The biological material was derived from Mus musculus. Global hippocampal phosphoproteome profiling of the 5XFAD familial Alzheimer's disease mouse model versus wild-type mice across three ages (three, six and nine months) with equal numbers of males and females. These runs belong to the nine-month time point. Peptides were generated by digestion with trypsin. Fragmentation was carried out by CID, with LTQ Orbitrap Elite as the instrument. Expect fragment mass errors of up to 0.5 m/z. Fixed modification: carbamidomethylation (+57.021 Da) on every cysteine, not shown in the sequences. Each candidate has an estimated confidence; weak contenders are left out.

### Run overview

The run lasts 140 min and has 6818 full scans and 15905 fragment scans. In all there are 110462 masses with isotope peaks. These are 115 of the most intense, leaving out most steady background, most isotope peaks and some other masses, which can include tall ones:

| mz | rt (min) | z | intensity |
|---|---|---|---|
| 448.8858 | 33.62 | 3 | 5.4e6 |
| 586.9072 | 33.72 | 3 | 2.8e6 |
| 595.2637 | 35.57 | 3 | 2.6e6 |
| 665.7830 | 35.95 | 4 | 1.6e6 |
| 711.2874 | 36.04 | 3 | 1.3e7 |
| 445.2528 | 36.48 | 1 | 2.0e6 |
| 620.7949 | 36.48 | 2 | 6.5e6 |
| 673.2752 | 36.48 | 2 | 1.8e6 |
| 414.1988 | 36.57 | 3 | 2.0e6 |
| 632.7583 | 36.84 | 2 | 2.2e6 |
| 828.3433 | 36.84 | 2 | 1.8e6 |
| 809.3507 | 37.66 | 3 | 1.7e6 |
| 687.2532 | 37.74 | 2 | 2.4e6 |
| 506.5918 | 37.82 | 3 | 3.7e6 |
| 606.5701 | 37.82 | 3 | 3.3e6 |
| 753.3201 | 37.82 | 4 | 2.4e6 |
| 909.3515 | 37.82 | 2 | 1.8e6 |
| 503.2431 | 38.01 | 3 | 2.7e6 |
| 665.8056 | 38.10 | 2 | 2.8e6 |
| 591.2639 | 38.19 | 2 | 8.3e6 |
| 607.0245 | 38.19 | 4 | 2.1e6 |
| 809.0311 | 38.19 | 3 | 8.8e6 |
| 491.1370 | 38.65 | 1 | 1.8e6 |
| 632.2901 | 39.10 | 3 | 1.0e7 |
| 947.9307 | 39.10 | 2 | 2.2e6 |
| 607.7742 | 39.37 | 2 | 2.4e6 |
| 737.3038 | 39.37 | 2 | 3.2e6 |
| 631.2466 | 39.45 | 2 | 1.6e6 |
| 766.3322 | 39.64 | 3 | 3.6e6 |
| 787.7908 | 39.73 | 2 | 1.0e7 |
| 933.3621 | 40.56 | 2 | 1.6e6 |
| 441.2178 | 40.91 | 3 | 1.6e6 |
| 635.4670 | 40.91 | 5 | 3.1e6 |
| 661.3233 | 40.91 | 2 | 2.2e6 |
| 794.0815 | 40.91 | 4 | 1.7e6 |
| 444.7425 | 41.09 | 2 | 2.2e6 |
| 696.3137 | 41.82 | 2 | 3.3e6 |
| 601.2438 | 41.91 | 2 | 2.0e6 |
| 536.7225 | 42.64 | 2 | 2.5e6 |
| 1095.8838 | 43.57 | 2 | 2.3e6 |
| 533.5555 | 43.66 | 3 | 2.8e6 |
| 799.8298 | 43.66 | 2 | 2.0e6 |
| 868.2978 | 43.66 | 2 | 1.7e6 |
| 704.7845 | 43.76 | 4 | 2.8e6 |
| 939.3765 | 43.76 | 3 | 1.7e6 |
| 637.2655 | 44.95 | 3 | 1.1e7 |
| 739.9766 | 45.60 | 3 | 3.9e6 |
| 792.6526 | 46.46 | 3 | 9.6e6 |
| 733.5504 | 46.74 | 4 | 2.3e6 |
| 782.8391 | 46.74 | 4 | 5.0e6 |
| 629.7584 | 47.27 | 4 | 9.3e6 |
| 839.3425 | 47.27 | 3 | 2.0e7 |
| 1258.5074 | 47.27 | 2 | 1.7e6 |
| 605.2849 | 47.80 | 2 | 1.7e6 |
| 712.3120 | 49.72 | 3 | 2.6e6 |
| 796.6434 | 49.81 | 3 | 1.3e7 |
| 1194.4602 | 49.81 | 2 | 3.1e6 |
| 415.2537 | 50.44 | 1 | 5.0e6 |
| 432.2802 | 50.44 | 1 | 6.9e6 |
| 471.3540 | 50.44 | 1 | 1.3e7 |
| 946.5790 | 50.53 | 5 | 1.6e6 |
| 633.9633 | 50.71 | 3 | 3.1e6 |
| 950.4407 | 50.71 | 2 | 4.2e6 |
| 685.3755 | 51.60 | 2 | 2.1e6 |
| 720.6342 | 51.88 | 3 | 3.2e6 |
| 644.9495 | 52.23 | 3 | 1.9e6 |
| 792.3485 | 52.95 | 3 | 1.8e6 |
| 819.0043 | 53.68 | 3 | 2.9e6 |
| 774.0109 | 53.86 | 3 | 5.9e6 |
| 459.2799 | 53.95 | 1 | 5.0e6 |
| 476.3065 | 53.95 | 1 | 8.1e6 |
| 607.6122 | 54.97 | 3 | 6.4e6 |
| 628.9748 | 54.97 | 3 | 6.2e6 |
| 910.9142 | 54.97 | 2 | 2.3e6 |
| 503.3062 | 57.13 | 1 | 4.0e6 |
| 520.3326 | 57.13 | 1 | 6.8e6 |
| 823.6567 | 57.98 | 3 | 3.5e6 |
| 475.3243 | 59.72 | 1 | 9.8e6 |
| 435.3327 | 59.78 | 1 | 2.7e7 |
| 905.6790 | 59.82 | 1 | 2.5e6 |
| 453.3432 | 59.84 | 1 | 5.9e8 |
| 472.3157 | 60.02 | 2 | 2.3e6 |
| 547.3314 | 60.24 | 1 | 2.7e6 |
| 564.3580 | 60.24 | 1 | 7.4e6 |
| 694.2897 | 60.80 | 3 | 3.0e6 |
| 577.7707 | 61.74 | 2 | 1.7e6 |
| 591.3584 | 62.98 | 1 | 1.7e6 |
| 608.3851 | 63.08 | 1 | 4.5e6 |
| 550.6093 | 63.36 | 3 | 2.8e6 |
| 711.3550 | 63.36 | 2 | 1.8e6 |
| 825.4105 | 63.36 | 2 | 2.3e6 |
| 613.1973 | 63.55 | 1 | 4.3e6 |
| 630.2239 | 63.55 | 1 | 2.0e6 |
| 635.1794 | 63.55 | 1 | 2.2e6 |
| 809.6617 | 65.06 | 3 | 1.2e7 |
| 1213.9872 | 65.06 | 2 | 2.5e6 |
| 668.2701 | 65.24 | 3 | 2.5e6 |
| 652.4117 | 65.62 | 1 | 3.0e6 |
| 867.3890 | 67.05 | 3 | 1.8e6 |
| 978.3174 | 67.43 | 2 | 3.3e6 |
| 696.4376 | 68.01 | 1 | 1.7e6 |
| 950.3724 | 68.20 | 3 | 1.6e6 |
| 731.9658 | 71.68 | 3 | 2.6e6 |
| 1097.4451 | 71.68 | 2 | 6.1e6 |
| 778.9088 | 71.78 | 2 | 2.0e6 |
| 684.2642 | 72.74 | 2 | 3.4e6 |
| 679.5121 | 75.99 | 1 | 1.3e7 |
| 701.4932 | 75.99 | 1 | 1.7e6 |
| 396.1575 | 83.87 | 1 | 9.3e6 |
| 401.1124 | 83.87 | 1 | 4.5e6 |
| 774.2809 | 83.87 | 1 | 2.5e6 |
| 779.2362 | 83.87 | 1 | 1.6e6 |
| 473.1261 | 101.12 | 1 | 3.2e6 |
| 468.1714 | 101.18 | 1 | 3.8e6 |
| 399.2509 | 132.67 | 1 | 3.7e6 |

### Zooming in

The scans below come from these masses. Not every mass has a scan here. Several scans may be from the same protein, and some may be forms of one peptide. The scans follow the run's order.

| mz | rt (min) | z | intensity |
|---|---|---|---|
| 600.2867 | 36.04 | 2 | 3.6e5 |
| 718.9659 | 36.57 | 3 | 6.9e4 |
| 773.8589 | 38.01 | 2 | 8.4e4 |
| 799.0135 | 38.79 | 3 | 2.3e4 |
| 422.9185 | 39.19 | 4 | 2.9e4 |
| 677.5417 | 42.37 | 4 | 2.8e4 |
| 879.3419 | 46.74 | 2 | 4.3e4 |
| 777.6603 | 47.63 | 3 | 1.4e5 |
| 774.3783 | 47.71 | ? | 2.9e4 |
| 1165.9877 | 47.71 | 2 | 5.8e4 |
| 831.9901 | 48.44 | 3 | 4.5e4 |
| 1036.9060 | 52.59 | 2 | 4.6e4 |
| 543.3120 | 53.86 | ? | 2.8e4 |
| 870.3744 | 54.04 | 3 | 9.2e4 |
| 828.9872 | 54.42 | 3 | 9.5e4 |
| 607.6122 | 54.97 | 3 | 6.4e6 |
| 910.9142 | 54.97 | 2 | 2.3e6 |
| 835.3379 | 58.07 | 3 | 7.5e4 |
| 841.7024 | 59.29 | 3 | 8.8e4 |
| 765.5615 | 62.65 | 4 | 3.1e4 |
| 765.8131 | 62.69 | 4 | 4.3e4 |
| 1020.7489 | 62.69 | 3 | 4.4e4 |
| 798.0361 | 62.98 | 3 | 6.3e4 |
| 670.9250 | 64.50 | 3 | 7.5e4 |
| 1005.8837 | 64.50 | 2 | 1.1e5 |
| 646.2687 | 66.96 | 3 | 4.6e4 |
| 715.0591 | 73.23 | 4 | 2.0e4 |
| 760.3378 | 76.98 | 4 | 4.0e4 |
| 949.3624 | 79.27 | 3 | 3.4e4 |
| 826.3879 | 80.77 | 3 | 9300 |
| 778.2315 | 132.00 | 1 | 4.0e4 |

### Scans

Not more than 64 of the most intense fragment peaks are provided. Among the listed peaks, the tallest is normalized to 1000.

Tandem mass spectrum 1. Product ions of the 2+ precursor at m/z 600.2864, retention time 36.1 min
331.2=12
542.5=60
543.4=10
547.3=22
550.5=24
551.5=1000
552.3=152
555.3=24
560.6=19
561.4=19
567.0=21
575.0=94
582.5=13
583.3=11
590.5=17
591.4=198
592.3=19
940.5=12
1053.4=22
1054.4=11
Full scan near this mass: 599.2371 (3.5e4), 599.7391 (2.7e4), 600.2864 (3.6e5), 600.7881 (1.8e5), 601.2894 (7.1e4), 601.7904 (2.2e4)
Ion assignments: y3 +ALK = 331.2; y5 +SE = 547.3; y9^2 = 550.5; b9 = 1053.4; b5-H3PO4 = 555.3; precursor-H3PO4^2 = 551.5; precursor-H2O^2 = 591.4; b9 isotope = 1054.4
Interpretation: VRTES[+79.9663]SEALK
Confidence in the match: 65%
Not ruled out: VRT[+79.9663]ESSEALK (prob. 30%)

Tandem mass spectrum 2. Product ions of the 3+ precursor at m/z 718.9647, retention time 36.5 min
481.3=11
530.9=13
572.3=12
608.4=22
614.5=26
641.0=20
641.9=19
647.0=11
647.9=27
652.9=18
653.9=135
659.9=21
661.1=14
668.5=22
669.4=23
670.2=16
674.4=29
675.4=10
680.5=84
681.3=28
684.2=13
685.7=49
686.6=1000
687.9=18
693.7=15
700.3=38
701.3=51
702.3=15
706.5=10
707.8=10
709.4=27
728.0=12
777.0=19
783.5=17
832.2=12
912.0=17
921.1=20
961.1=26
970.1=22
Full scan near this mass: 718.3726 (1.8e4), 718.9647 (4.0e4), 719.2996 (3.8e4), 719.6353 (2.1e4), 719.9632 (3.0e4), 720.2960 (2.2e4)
Ion assignments: y16^2 = 970.1; y16-H3PO4^2 = 921.1; precursor-H3PO4^3 = 686.6
Interpretation: SEEEQSS[+79.9663]AS[+79.9663]VKKDETNVK
Confidence in the match: 25%
Not ruled out: SEEEQS[+79.9663]SAS[+79.9663]VKKDETNVK (prob. 15%); SEEEQSS[+79.9663]ASVKKDET[+79.9663]NVK (prob. 10%); SEEEQSSAS[+79.9663]VKKDET[+79.9663]NVK (prob. 10%)

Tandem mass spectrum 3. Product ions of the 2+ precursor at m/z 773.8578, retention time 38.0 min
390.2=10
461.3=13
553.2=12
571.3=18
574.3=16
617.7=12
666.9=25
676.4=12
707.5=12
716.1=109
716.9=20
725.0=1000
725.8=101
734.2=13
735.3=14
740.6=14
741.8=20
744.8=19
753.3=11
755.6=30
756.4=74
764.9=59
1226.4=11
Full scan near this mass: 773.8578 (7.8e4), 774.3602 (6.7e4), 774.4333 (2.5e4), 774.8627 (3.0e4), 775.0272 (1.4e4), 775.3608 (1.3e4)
Ion assignments: y12^2 = 666.9; precursor-H3PO4^2 = 725.0; precursor-H2O^2 = 764.9
Interpretation: TLTSGS[+79.9663]RESNISSK
Confidence in the match: 25%
Not ruled out: TLTS[+79.9663]GSRESNISSK (prob. 15%); TLT[+79.9663]SGSRESNISSK (prob. 15%); TLTSGSRES[+79.9663]NISSK (prob. 5%)

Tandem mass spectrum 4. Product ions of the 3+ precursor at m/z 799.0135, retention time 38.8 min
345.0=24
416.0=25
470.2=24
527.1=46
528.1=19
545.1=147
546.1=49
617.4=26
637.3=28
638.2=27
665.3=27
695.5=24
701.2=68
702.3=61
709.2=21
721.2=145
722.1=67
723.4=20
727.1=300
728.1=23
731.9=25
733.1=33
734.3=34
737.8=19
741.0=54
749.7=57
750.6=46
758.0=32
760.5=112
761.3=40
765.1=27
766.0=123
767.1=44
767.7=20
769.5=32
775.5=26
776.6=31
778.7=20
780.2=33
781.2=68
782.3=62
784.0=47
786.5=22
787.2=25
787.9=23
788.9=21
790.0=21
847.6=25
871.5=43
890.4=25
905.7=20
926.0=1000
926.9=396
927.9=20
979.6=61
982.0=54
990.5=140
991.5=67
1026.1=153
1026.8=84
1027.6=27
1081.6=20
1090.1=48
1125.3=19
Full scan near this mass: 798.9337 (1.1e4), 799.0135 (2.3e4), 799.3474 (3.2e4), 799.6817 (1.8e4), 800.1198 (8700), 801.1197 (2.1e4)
Ion assignments: y8 = 890.4; y14^2 = 758.0; y18^2 = 926.0; y19^2 +E = 990.5; y20^2 +A = 1026.1; y21^2 +Q = 1090.1; y21^3 = 727.1; b4 = 416.0; b5 +E = 545.1; b7-H2O or y21-H2O^3 = 721.2; b5 isotope = 546.1
Interpretation: SEQAEPPAAADTHEAGDQNEAEK
Confidence in the match: 90%

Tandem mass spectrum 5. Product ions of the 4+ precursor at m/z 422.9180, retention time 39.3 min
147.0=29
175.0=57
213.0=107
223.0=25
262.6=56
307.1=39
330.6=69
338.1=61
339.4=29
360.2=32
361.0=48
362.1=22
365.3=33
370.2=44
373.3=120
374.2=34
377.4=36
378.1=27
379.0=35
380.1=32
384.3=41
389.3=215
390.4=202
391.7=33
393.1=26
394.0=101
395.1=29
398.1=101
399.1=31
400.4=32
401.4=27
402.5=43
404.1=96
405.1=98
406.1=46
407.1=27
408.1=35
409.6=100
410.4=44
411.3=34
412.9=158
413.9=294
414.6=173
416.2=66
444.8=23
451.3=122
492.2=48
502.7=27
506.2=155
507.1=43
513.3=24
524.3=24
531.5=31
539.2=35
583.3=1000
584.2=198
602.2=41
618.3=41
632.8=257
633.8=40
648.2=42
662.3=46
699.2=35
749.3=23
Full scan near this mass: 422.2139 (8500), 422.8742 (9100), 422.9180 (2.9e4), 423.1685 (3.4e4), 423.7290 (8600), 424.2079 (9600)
Ion assignments: y1 +R = 175.0; y2 +Y = 338.1; y3^2 +S = 213.0; y4 +V = 524.3; b6^2 = 405.1; b10^2 = 583.3; b10^3 = 389.3; b11^2 +V = 632.8; b12^3 +S = 451.3; b8^2 or y4-H2O = 506.2
Interpretation: Y[+79.9663]HGHSM[+15.9949]SDPGVSYR
Confidence in the match: 70%
Not ruled out: YHGHSM[+15.9949]S[+79.9663]DPGVSYR (prob. 15%); YHGHS[+79.9663]M[+15.9949]SDPGVSYR (prob. 15%)

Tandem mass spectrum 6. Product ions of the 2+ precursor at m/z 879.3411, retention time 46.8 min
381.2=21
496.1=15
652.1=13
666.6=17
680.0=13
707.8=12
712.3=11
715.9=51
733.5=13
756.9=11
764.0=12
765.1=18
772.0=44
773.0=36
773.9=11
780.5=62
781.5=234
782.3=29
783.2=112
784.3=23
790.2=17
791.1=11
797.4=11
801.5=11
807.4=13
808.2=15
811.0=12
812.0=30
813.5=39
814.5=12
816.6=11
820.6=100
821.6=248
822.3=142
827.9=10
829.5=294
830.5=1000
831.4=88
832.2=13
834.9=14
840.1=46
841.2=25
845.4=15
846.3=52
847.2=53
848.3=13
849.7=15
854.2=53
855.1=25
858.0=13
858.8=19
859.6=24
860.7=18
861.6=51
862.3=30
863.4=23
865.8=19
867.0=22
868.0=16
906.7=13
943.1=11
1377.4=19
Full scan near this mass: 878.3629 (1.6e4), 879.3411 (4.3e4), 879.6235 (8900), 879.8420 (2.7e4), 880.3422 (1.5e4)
Ion assignments: y3 +FSK = 381.2; b6 = 781.5; y7-NH3 = 846.3; y13-H2O^2 = 813.5; b7-H3PO4 = 797.4; precursor-H3PO4^2 = 830.5
Interpretation: NDVS[+79.9663]RENS[+79.9663]TVDFSK
Confidence in the match: 55%
Not ruled out: NDVS[+79.9663]RENST[+79.9663]VDFSK (prob. 35%); NDVSRENS[+79.9663]T[+79.9663]VDFSK (prob. 5%)

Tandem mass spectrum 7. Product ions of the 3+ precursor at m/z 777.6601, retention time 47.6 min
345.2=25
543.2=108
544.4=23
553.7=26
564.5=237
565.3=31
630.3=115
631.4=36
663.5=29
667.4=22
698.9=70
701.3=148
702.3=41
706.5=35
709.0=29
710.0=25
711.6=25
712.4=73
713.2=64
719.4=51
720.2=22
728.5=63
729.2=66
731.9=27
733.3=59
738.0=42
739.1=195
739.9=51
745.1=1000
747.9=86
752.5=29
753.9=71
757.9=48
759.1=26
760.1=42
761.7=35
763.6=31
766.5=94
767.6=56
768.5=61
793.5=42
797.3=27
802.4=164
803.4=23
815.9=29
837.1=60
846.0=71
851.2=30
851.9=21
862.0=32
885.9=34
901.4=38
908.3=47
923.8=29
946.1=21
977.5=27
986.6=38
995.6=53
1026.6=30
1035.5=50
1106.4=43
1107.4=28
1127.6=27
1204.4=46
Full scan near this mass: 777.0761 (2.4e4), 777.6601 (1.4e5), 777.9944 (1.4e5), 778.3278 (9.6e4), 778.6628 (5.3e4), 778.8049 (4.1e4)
Ion assignments: y3 +TPK = 345.2; y5 +PT = 543.2; y6 +S = 630.3; y7 +A = 701.3; y9 +EA = 901.4; y11 +PE = 1127.6; y11^2 = 564.5; y13^2 +S[+79.9663]E = 712.4; y14^2 +A = 747.9; y15^2 +V = 797.3; b6 = 738.0; b7 +V = 837.1; b8 +A = 908.3; b10 +S[+79.9663]E = 1204.4; b14^2 = 815.9; y14-H3PO4^2 = 698.9; b10-H3PO4 = 1106.4; b10-H3PO4^2 = 553.7; b14-H3PO4^2 = 766.5; b15-H3PO4^2 = 802.4; b16-H3PO4^2 = 846.0; b19-H3PO4^2 = 995.6; precursor-H3PO4^3 = 745.1; y5 isotope = 544.4; y6 isotope = 631.4; y7 isotope = 702.3; b10-H3PO4 isotope = 1107.4
Interpretation: SS[+79.9663]PKEEVAS[+79.9663]EPEEAASPTTPK
Confidence in the match: 85%
Not ruled out: S[+79.9663]SPKEEVAS[+79.9663]EPEEAASPTTPK (prob. 10%)

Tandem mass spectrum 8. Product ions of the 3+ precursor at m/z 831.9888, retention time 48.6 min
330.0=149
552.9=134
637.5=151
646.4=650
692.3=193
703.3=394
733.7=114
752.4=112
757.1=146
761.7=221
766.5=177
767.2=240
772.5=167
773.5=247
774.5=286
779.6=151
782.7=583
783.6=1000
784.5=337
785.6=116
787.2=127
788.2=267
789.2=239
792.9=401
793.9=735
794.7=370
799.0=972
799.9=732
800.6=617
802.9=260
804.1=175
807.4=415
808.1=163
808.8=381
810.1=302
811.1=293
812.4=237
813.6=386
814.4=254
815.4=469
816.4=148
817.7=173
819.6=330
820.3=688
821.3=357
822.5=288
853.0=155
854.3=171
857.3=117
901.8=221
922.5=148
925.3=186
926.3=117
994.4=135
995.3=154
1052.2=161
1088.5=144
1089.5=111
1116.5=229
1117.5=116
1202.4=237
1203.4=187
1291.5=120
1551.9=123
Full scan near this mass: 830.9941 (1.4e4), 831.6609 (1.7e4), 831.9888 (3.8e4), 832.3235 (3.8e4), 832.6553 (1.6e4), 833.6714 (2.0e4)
Ion assignments: y6 = 692.3; y11 = 1291.5; y11^2 = 646.4; y12^2 +N = 703.3; y14^2 +AY = 820.3; b7 = 854.3; b8 +A = 925.3; b9 +Y = 1088.5; b10 +N = 1202.4; b13^2 +PDE = 772.5; b15^2 +EE = 901.8; b18^2 +DDA = 1052.2; b19^2 +E = 1116.5; b10-H3PO4^2 = 552.9; b14-H3PO4^2 = 788.2; precursor-H3PO4^3 = 799.0; b8 isotope = 926.3; b9 isotope = 1089.5; b10 isotope = 1203.4
Interpretation: RAS[+79.9663]VCAEAYNPDEEEDDAESR selected as M+1
Confidence in the match: 90%

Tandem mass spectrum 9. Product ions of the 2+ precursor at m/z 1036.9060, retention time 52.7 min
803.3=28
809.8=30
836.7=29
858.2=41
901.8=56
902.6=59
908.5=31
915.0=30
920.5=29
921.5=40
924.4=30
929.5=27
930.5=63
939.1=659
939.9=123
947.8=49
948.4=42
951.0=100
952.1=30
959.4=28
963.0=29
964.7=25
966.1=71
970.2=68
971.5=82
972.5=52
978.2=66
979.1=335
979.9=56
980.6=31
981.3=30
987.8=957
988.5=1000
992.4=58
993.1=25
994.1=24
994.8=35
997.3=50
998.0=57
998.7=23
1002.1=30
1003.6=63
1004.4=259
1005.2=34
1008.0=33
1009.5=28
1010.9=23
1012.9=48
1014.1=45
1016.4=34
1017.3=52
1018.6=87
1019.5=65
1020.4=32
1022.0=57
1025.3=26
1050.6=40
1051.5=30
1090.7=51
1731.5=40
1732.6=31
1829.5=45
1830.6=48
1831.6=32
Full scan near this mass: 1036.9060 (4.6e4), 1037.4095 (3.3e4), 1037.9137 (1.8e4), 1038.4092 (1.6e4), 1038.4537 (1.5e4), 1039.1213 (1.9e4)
Ion assignments: y15^2 = 951.0; b8-H3PO4 = 924.4; b8-H2O = 1004.4; b9-H3PO4 = 981.3; b15-H3PO4 = 1731.5; precursor-H3PO4^2 = 987.8; b15-H3PO4 isotope = 1732.6
Interpretation: TASET[+79.9663]RS[+79.9663]EGSEYEEIPK
Confidence in the match: 35%
Not ruled out: TAS[+79.9663]ETRS[+79.9663]EGSEYEEIPK (prob. 25%); TAS[+79.9663]ET[+79.9663]RSEGSEYEEIPK (prob. 20%)

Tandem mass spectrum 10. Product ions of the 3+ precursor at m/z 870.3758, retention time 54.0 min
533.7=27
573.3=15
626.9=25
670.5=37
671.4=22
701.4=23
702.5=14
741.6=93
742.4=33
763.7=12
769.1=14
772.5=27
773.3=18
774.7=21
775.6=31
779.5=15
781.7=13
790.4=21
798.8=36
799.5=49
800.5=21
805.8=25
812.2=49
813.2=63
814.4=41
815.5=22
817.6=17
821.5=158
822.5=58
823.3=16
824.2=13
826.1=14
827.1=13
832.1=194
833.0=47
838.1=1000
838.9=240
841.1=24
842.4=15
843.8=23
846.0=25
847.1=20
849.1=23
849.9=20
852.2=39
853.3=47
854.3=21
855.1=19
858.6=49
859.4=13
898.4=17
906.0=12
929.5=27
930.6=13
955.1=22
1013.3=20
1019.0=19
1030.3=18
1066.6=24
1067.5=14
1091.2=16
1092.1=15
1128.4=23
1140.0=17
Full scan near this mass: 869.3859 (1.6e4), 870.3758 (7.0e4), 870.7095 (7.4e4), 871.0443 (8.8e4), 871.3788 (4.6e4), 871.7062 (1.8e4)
Ion assignments: y6 = 701.4; y7 +I = 814.4; y8 +D = 929.5; y14^2 = 741.6; b10 = 1128.4; b15^2 = 772.5; b16-H2O^2 = 832.1; precursor-H3PO4^3 = 838.1; y6 isotope = 702.5; y7 isotope = 815.5; y8 isotope = 930.6
Interpretation: TGES[+79.9663]ARSEDDAASGEHDIQIEGVR
Confidence in the match: 40%
Not ruled out: TGESARS[+79.9663]EDDAASGEHDIQIEGVR (prob. 30%); T[+79.9663]GESARSEDDAASGEHDIQIEGVR (prob. 25%)

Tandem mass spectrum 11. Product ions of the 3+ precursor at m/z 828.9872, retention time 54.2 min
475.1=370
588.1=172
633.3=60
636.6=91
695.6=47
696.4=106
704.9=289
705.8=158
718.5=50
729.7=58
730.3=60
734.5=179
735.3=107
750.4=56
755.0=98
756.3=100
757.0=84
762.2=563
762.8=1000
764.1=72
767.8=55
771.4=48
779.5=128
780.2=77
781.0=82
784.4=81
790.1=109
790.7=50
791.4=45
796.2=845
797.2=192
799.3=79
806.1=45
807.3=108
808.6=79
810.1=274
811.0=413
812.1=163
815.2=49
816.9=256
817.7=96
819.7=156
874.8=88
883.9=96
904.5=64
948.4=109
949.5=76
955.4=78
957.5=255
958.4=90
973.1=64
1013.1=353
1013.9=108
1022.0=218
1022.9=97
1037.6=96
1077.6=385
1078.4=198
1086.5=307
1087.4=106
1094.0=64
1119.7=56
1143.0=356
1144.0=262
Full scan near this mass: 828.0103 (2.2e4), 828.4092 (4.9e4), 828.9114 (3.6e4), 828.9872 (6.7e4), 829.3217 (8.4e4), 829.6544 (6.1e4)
Ion assignments: y6 = 764.1; y12^2 = 755.0; y13^2 +E = 819.7; y14^2 +E = 883.9; y15^2 +M[+15.9949] = 957.5; y16^2 +E = 1022.0; y17^2 +E = 1086.5; y18^2 +L = 1143.0; b18^2 = 1119.7; y16-H3PO4^2 = 973.1; y17-H3PO4^2 = 1037.6; y18-H3PO4^2 = 1094.0; y17-H2O^2 or y9-H3PO4 = 1077.6; precursor-H3PO4^3 = 796.2
Interpretation: AELEEM[+15.9949]EEVHPS[+79.9663]DEEEEETK
Confidence in the match: 95%
Not ruled out: AELEEM[+15.9949]EEVHPSDEEEEET[+79.9663]K (prob. 5%)

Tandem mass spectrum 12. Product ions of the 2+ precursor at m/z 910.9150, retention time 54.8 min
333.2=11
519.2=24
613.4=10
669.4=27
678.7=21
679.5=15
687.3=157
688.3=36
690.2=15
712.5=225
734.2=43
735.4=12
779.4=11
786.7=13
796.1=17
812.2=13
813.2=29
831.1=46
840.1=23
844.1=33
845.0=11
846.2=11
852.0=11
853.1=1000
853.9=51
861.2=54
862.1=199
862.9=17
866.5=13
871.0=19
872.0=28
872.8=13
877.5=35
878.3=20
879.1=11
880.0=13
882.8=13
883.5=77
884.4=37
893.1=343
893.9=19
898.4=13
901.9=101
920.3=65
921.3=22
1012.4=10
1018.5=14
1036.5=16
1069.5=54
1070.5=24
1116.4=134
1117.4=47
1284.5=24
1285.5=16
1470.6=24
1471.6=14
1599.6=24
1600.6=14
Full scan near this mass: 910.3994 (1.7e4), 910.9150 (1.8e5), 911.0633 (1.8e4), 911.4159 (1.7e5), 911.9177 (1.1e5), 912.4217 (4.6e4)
Ion assignments: y3 +EGK = 333.2; y4 +W = 519.2; y6 +PA = 687.3; y8 +PV = 883.5; y10 +GE = 1069.5; y13^2 +PTR = 712.5; y6-H2O = 669.4; b6-H2O = 734.2; b8-H2O = 920.3; b10-H3PO4 = 1036.5; b10-H2O = 1116.4; b12-H2O = 1284.5; b13-H2O = 1470.6; b14-H2O = 1599.6; precursor-H3PO4^2 = 862.1; precursor-H2O^2 = 901.9; y6 isotope = 688.3; y8 isotope = 884.4; y10 isotope = 1070.5
Interpretation: ETS[+79.9663]PTRGEPVPAWEGK
Confidence in the match: 95%

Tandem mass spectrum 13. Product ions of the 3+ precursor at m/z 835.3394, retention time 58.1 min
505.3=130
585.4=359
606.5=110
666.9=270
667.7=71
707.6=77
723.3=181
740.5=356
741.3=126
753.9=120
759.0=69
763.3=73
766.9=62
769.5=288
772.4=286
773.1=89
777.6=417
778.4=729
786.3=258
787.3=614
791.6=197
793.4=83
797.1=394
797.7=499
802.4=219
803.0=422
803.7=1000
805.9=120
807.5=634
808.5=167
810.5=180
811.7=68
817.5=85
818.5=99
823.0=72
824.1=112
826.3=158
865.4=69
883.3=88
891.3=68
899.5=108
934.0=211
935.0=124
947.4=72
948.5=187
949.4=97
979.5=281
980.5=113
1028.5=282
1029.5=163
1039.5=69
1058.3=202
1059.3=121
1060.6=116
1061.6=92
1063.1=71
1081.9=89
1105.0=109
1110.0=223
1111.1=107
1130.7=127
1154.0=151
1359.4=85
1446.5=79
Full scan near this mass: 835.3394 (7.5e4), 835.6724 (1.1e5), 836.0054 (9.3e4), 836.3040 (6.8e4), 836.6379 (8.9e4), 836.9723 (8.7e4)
Ion assignments: y6 = 797.7; y8^2 +PD = 505.3; y9^2 +C = 585.4; y10^2 +Y = 666.9; y11^2 +L = 723.3; y12^2 +A = 759.0; y13^2 +P = 807.5; y15^2 +S[+79.9663]D = 948.5; y16^2 +C = 1028.5; y17^2 +Y = 1110.0; y17^3 = 740.5; y18^3 +I = 778.4; b7 = 891.3; b13^2 = 797.1; b18^3 = 753.9; b19^3 +A = 777.6; y15-H3PO4^2 = 899.5; y16-H3PO4^2 = 979.5; b7-H3PO4 = 793.4; precursor-H3PO4^3 = 803.0
Interpretation: GDIYCS[+79.9663]DPALYCPDEREHAR
Confidence in the match: 99%

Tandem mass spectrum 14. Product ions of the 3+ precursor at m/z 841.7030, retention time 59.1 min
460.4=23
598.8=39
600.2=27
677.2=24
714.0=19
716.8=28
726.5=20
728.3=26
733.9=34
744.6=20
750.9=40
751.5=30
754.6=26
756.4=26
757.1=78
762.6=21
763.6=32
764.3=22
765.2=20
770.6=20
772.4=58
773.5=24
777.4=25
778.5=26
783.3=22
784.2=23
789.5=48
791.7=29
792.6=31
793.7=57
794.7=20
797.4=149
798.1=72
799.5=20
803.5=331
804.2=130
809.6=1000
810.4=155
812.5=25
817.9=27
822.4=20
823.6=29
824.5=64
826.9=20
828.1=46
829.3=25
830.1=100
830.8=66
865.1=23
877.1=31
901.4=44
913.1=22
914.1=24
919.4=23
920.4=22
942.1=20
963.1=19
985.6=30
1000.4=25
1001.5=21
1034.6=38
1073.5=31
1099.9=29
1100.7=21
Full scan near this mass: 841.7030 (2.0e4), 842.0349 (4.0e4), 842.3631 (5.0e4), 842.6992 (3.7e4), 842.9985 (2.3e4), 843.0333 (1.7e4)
Ion assignments: y9 = 1000.4
Interpretation: EPTKPLES[+79.9663]PTS[+79.9663]PVSNETTSSFK
Confidence in the match: 55%
Not ruled out: EPT[+79.9663]KPLESPTS[+79.9663]PVSNETTSSFK (prob. 5%); EPTKPLES[+79.9663]PT[+79.9663]SPVSNETTSSFK (prob. 5%); EPT[+79.9663]KPLES[+79.9663]PTSPVSNETTSSFK (prob. 5%)

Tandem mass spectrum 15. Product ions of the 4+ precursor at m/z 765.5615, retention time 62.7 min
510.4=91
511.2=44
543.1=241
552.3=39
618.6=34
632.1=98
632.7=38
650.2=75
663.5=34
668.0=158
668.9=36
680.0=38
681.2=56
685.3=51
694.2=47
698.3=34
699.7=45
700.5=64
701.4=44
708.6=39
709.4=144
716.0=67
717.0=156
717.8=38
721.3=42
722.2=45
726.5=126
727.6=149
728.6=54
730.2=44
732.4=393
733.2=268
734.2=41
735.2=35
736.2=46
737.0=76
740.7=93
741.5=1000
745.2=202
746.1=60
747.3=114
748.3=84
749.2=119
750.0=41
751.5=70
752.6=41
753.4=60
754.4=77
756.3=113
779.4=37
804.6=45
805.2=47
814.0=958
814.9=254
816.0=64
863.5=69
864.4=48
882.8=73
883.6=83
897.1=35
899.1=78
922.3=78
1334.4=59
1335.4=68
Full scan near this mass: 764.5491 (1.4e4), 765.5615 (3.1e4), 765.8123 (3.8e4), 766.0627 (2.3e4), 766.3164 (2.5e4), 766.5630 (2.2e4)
Ion assignments: y14^2 = 814.0; y14^3 = 543.1; y15^2 +V = 863.5; y16^2 +A = 899.1; b6 = 650.2; y13-H2O^2 = 756.3; b7-H3PO4 = 681.2; b6-H2O or b11^2 = 632.1; precursor-H3PO4^4 = 741.5
Interpretation: AGS[+79.9663]PEQEPEEEAVPELDHES[+79.9663]IGGHEAR
Confidence in the match: 90%

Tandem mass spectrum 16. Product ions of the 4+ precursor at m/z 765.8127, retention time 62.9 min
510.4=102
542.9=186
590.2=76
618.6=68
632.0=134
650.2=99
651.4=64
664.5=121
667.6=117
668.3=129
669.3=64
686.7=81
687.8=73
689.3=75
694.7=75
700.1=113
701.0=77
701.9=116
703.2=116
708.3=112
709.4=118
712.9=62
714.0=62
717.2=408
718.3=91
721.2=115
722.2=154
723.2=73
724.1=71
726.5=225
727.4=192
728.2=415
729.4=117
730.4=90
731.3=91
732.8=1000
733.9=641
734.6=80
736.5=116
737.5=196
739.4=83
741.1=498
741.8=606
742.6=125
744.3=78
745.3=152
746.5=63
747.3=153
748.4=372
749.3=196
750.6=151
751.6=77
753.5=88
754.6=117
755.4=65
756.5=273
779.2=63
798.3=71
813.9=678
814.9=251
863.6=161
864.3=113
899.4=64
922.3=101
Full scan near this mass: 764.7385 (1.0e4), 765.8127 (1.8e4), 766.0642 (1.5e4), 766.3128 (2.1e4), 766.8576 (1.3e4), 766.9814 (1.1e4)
Ion assignments: y7 = 739.4; y14^2 = 813.9; y15^2 +V = 863.6; b6 = 650.2; b7 +E = 779.2; b13^2 = 717.2; precursor-H3PO4^4 = 741.1
Interpretation: AGS[+79.9663]PEQEPEEEAVPELDHES[+79.9663]IGGHEAR selected as M+1
Confidence in the match: 85%

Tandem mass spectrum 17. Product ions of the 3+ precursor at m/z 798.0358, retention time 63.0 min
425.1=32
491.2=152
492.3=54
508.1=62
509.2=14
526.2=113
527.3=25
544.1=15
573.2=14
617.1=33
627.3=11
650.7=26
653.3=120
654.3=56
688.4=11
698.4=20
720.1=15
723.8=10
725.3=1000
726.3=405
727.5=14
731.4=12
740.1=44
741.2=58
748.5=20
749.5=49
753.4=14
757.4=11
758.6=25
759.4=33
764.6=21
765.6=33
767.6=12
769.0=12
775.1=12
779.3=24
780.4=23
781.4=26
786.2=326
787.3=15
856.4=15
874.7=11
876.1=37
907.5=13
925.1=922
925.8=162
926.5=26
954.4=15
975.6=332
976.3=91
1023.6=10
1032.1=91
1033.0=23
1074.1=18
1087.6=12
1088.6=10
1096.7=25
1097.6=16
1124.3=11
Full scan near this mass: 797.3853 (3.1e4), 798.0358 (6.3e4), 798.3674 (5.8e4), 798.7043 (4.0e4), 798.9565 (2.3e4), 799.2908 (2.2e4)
Ion assignments: y16^2 = 925.1; y16^3 = 617.1; y17^2 +T = 975.6; y18^2 +L = 1032.1; y19^2 +E = 1096.7; b14^2 = 748.5; y16-H3PO4^2 = 876.1; y17-H3PO4^2 = 926.5; b5-H2O or b10-H2O^2 = 526.2
Interpretation: EAELTPENIAAAREES[+79.9663]EPEVK
Confidence in the match: 90%

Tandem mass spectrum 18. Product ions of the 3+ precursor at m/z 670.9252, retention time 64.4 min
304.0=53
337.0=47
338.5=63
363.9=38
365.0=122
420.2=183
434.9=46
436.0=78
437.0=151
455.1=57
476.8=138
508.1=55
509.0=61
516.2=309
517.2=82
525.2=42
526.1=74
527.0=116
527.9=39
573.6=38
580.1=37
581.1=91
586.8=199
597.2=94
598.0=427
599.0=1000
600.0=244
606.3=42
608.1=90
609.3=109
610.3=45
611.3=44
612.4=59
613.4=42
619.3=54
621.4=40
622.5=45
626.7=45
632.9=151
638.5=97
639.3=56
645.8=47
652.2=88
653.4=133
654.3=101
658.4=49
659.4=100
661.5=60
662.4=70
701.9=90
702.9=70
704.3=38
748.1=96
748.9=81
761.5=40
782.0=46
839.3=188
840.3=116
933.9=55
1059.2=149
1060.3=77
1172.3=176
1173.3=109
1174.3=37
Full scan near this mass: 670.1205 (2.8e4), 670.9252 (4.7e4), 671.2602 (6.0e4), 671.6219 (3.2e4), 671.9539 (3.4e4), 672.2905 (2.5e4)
Compared with scan 13, the neutral mass is about 493.24 Da lighter. Moved by the same mass, divided by the ion's charge: scan 13's y6 to 304.0 (y2 here), y10^2 to 420.2 (y6^2 here), y11^2 to 476.8 (y7^2 here), y15^2 to 701.9 (y11^2 here), y16^2 to 782.0 (y12^2 here).
Ion assignments: y2 +ER = 304.0; y4 +PD = 516.2; y6 +YC = 839.3; y6^2 = 420.2; y7^2 +L = 476.8; y11^2 = 701.9; y12^2 +C = 782.0; b9 = 1059.2; b10 +L = 1172.3; b10^2 = 586.8; b11-H3PO4^2 = 619.3; b11-H2O^2 = 659.4; b5 or y10-H2O^2 = 609.3; precursor-H3PO4^3 = 638.5; y4 isotope = 517.2; y6 isotope = 840.3; b9 isotope = 1060.3; b10 isotope = 1173.3
Interpretation: GDIYCS[+79.9663]DPALYCPDER
Confidence in the match: 90%

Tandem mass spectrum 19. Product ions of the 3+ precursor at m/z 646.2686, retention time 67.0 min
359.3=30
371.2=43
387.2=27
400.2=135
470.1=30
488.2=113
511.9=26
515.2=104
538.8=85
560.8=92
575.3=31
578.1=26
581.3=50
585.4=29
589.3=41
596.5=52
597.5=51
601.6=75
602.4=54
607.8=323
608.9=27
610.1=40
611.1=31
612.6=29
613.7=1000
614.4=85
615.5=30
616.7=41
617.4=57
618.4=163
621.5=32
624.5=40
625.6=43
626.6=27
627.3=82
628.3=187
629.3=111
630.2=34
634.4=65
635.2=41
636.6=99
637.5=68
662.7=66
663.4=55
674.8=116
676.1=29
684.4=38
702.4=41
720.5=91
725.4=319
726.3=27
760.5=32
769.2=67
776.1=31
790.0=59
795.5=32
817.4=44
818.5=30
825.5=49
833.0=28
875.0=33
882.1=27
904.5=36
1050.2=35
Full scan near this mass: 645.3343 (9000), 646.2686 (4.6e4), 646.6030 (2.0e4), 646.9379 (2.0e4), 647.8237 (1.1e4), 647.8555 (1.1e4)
Ion assignments: y3 +PQR = 400.2; y4 +D = 515.2; y5 +L = 628.3; y9^2 = 560.8; y10^2 +D = 618.4; y11^2 +L = 674.8; y12^2 +T = 725.4; b5 = 488.2; b6 +T = 589.3; b7 +L = 702.4; b8 +D = 817.4; b9 +S = 904.5; b7-H2O = 684.4; b14-H3PO4^2 = 720.5; precursor-H3PO4^3 = 613.7
Interpretation: SSLAETLDST[+79.9663]GS[+79.9663]LDPQR
Confidence in the match: 45%
Not ruled out: SSLAETLDS[+79.9663]TGS[+79.9663]LDPQR (prob. 40%); SSLAETLDS[+79.9663]T[+79.9663]GSLDPQR (prob. 15%)

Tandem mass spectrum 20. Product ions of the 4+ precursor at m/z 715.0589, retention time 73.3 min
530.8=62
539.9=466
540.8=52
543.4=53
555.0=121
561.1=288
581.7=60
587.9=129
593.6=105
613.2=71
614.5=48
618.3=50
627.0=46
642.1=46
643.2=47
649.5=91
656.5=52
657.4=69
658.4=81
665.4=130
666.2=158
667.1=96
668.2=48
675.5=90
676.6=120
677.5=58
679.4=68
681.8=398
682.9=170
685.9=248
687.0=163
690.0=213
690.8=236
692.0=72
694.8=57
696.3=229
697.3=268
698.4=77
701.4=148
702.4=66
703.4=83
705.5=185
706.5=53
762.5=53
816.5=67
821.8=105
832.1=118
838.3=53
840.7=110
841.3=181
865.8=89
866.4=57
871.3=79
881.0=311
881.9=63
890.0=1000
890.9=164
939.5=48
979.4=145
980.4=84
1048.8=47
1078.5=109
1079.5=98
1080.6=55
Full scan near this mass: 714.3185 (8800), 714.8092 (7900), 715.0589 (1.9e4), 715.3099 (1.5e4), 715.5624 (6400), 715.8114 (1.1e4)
Ion assignments: y13^2 = 762.5; y15^2 +SA = 841.3; y16^2 +P = 890.0; y17^2 +V = 939.5; b7 = 701.4; b8 +D = 816.5; b9 +Y = 979.4; b10^2 +V = 539.9; y16-H2O^2 = 881.0; b13-H2O^2 = 658.4; b10 or y19^2 = 1078.5; b9 isotope = 980.4
Interpretation: TEATQGLDYVPSAGTIS[+79.9663]PTSS[+79.9663]LEEDK selected as M+1
Confidence in the match: 25%
Not ruled out: TEATQGLDYVPSAGTIS[+79.9663]PTS[+79.9663]SLEEDK selected as M+1 (prob. 15%); TEATQGLDYVPS[+79.9663]AGTIS[+79.9663]PTSSLEEDK selected as M+1 (prob. 10%); TEATQGLDYVPSAGTIS[+79.9663]PT[+79.9663]SSLEEDK selected as M+1 (prob. 5%)

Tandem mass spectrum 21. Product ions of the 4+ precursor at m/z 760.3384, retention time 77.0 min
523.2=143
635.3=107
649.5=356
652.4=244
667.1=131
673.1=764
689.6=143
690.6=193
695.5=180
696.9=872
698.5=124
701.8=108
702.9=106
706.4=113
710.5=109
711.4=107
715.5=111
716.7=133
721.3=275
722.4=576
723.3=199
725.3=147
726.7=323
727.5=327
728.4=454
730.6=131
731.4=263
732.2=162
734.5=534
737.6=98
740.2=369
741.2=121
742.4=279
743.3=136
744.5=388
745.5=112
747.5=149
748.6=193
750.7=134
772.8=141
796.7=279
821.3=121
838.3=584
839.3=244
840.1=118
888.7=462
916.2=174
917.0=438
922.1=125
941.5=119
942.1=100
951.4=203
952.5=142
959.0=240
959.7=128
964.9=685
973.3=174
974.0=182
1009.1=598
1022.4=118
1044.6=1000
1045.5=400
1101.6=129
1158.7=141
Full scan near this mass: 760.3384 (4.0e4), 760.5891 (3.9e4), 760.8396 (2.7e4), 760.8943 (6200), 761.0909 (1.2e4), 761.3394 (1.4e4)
Ion assignments: y4 = 523.2; y5 +E = 652.4; y7 +DA = 838.3; y8 +L = 951.4; y9 +A = 1022.4; b17^2 = 917.0; b18^3 +L = 649.5; b19^2 +A = 1009.1; b19^3 = 673.1; b20^2 +A = 1044.6; b20^3 = 696.9; b21^3 +L = 734.5; b22^2 +D = 1158.7; b25^3 +AEM[+15.9949] = 888.7; y7-NH3 = 821.3; y7 isotope = 839.3; y8 isotope = 952.5
Interpretation: KSEPSS[+79.9663]PDHGSSAIEQDLAALDAEM[+15.9949]TQK
Confidence in the match: 65%
Not ruled out: KSEPS[+79.9663]SPDHGSSAIEQDLAALDAEM[+15.9949]TQK (prob. 15%); KS[+79.9663]EPSSPDHGSSAIEQDLAALDAEM[+15.9949]TQK (prob. 15%)

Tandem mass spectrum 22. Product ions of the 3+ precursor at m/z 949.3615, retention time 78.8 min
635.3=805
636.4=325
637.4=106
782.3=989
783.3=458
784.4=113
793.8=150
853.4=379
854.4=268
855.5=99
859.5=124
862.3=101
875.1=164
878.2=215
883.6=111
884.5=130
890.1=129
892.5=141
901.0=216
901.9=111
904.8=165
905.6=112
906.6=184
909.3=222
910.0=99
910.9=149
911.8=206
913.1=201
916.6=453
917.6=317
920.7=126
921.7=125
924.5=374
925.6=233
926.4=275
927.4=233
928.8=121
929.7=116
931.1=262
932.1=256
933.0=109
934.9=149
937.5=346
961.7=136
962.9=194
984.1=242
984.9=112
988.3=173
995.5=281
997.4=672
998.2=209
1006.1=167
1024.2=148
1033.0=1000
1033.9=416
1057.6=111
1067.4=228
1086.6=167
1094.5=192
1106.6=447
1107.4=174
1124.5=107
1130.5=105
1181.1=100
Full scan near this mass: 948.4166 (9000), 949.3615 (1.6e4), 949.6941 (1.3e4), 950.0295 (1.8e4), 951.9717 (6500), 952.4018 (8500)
Ion assignments: y5 = 635.3; y6 +F = 782.3; y7 +A = 853.4; y8 +A = 924.5; y9 +A = 995.5; y10 +E = 1124.5; b16^2 = 926.4; b17^2 +A = 961.7; b18^2 +A = 997.4; b19^2 +A = 1033.0; b20^2 +F = 1106.6; b20-H3PO4^2 = 1057.6; b9-H2O or b18-H2O^2 = 988.3; precursor-H3PO4^3 = 916.6; y5 isotope = 636.4; y6 isotope = 783.3; y7 isotope = 854.4; y8 isotope = 925.6
Interpretation: AQNS[+79.9663]TDS[+79.9663]AAEEEEEAEAAAFPEAYR
Confidence in the match: 45%
Not ruled out: AQNS[+79.9663]T[+79.9663]DSAAEEEEEAEAAAFPEAYR (prob. 20%); AQNST[+79.9663]DS[+79.9663]AAEEEEEAEAAAFPEAYR (prob. 20%)

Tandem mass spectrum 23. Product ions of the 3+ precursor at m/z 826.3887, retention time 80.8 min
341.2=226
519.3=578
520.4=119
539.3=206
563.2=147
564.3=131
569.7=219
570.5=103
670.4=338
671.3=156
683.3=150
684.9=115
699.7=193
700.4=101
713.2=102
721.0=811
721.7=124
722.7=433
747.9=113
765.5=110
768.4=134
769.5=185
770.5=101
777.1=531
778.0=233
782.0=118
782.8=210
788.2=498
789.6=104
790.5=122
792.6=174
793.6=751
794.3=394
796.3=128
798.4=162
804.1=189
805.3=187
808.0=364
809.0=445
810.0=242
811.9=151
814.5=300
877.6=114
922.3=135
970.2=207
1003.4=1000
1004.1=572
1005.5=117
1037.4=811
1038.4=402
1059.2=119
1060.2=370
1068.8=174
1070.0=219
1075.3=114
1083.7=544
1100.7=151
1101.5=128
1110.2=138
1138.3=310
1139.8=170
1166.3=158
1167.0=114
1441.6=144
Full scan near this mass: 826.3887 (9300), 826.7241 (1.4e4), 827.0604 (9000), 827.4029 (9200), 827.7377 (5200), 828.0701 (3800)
Ion assignments: y9 = 1037.4; y9^2 = 519.3; y10 +T = 1138.3; y10^2 = 569.7; y12^2 +NL = 683.3; y14^2 +MS = 792.6; y17^2 +PEE = 970.2; y19^2 +PT = 1068.8; b3 +LQV = 341.2; b5 +PT = 539.3; b7 +PE = 765.5; b12^2 = 670.4; b13^2 +T = 721.0; b14^2 +P = 769.5; b16^2 +ES = 877.6; b21^2 = 1166.3; y8-H2O = 922.3; y15-H3PO4^2 = 808.0; precursor-H3PO4^3 = 793.6; y9 isotope = 1038.4
Interpretation: LQVPTPEEMSNLTPESS[+79.9663]PELAK
Confidence in the match: 75%
Not ruled out: LQVPTPEEMSNLTPES[+79.9663]SPELAK (prob. 15%)

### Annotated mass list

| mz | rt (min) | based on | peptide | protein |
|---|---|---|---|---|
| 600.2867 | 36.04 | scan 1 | VRTES[+79.9663]SEALK (site uncertain) | Map1a |
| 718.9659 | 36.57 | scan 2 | SEEEQSS[+79.9663]AS[+79.9663]VKKDETNVK (only a guess) | Hnrnpc, if the peptide is right |
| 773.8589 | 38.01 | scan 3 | TLTSGS[+79.9663]RESNISSK (only a guess) | Kctd16, if the peptide is right |
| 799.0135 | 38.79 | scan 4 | SEQAEPPAAADTHEAGDQNEAEK | Nherf1 |
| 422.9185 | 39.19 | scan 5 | Y[+79.9663]HGHSM[+15.9949]SDPGVSYR (site uncertain) | Pdha1 |
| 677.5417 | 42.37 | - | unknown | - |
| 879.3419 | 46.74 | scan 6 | NDVS[+79.9663]RENS[+79.9663]TVDFSK (site uncertain) | Slc4a10 |
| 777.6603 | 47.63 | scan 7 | SS[+79.9663]PKEEVAS[+79.9663]EPEEAASPTTPK (site uncertain) | Nop56 |
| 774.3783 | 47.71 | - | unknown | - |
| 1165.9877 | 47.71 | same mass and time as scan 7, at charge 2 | SS[+79.9663]PKEEVAS[+79.9663]EPEEAASPTTPK (site uncertain) | Nop56 |
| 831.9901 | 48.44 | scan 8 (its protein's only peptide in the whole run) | RAS[+79.9663]VCAEAYNPDEEEDDAESR selected as M+1 | Prkar2b (rests on one peptide) |
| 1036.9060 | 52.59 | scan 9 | TASET[+79.9663]RS[+79.9663]EGSEYEEIPK (site uncertain) | Prrc2a |
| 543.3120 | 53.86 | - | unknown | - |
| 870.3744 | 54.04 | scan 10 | TGES[+79.9663]ARSEDDAASGEHDIQIEGVR (site uncertain) | Svop |
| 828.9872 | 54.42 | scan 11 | AELEEM[+15.9949]EEVHPS[+79.9663]DEEEEETK (site uncertain) | Map1a |
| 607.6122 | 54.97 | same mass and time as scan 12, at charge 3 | ETS[+79.9663]PTRGEPVPAWEGK | Map1a |
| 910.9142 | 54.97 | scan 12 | ETS[+79.9663]PTRGEPVPAWEGK | Map1a |
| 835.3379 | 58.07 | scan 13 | GDIYCS[+79.9663]DPALYCPDEREHAR | Begain |
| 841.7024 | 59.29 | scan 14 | EPTKPLES[+79.9663]PTS[+79.9663]PVSNETTSSFK (uncertain) | Akap12, if the peptide is right |
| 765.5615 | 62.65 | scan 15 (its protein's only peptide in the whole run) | AGS[+79.9663]PEQEPEEEAVPELDHES[+79.9663]IGGHEAR | Slc16a8 (rests on one peptide) |
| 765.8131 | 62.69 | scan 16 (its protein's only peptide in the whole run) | AGS[+79.9663]PEQEPEEEAVPELDHES[+79.9663]IGGHEAR selected as M+1 | Slc16a8 (rests on one peptide) |
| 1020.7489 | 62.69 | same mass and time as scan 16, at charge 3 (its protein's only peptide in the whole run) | AGS[+79.9663]PEQEPEEEAVPELDHES[+79.9663]IGGHEAR selected as M+1 | Slc16a8 (rests on one peptide) |
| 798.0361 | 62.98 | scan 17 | EAELTPENIAAAREES[+79.9663]EPEVK | Map1a |
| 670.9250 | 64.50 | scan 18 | GDIYCS[+79.9663]DPALYCPDER | Begain |
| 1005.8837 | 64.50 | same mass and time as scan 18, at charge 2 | GDIYCS[+79.9663]DPALYCPDER | Begain |
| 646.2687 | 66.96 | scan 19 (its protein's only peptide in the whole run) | SSLAETLDST[+79.9663]GS[+79.9663]LDPQR (site uncertain) | Slc23a2 (rests on one peptide) |
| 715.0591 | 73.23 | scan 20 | TEATQGLDYVPSAGTIS[+79.9663]PTSS[+79.9663]LEEDK selected as M+1 (only a guess) | Map1a, if the peptide is right |
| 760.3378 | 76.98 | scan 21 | KSEPSS[+79.9663]PDHGSSAIEQDLAALDAEM[+15.9949]TQK (site uncertain) | Plcb1 |
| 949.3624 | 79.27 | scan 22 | AQNS[+79.9663]TDS[+79.9663]AAEEEEEAEAAAFPEAYR (site uncertain) | Begain |
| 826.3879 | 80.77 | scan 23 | LQVPTPEEMSNLTPESS[+79.9663]PELAK (site uncertain) | Brsk2 |
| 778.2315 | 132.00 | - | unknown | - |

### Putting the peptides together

- Scans 1, 11, 12 and 17: 4 peptides of Microtubule-associated protein 1A (Map1a, Q9QYR6). These scans cover residues 380-389, 629-649, 656-675 and 1632-1647 of its 2776 residues. Scan 20 may belong here too.
- Scans 13, 18 and 22: 3 peptides of Brain-enriched guanylate kinase-associated protein (Begain, Q68EF6). These scans cover residues 224-243 and 259-283 of its 600 residues.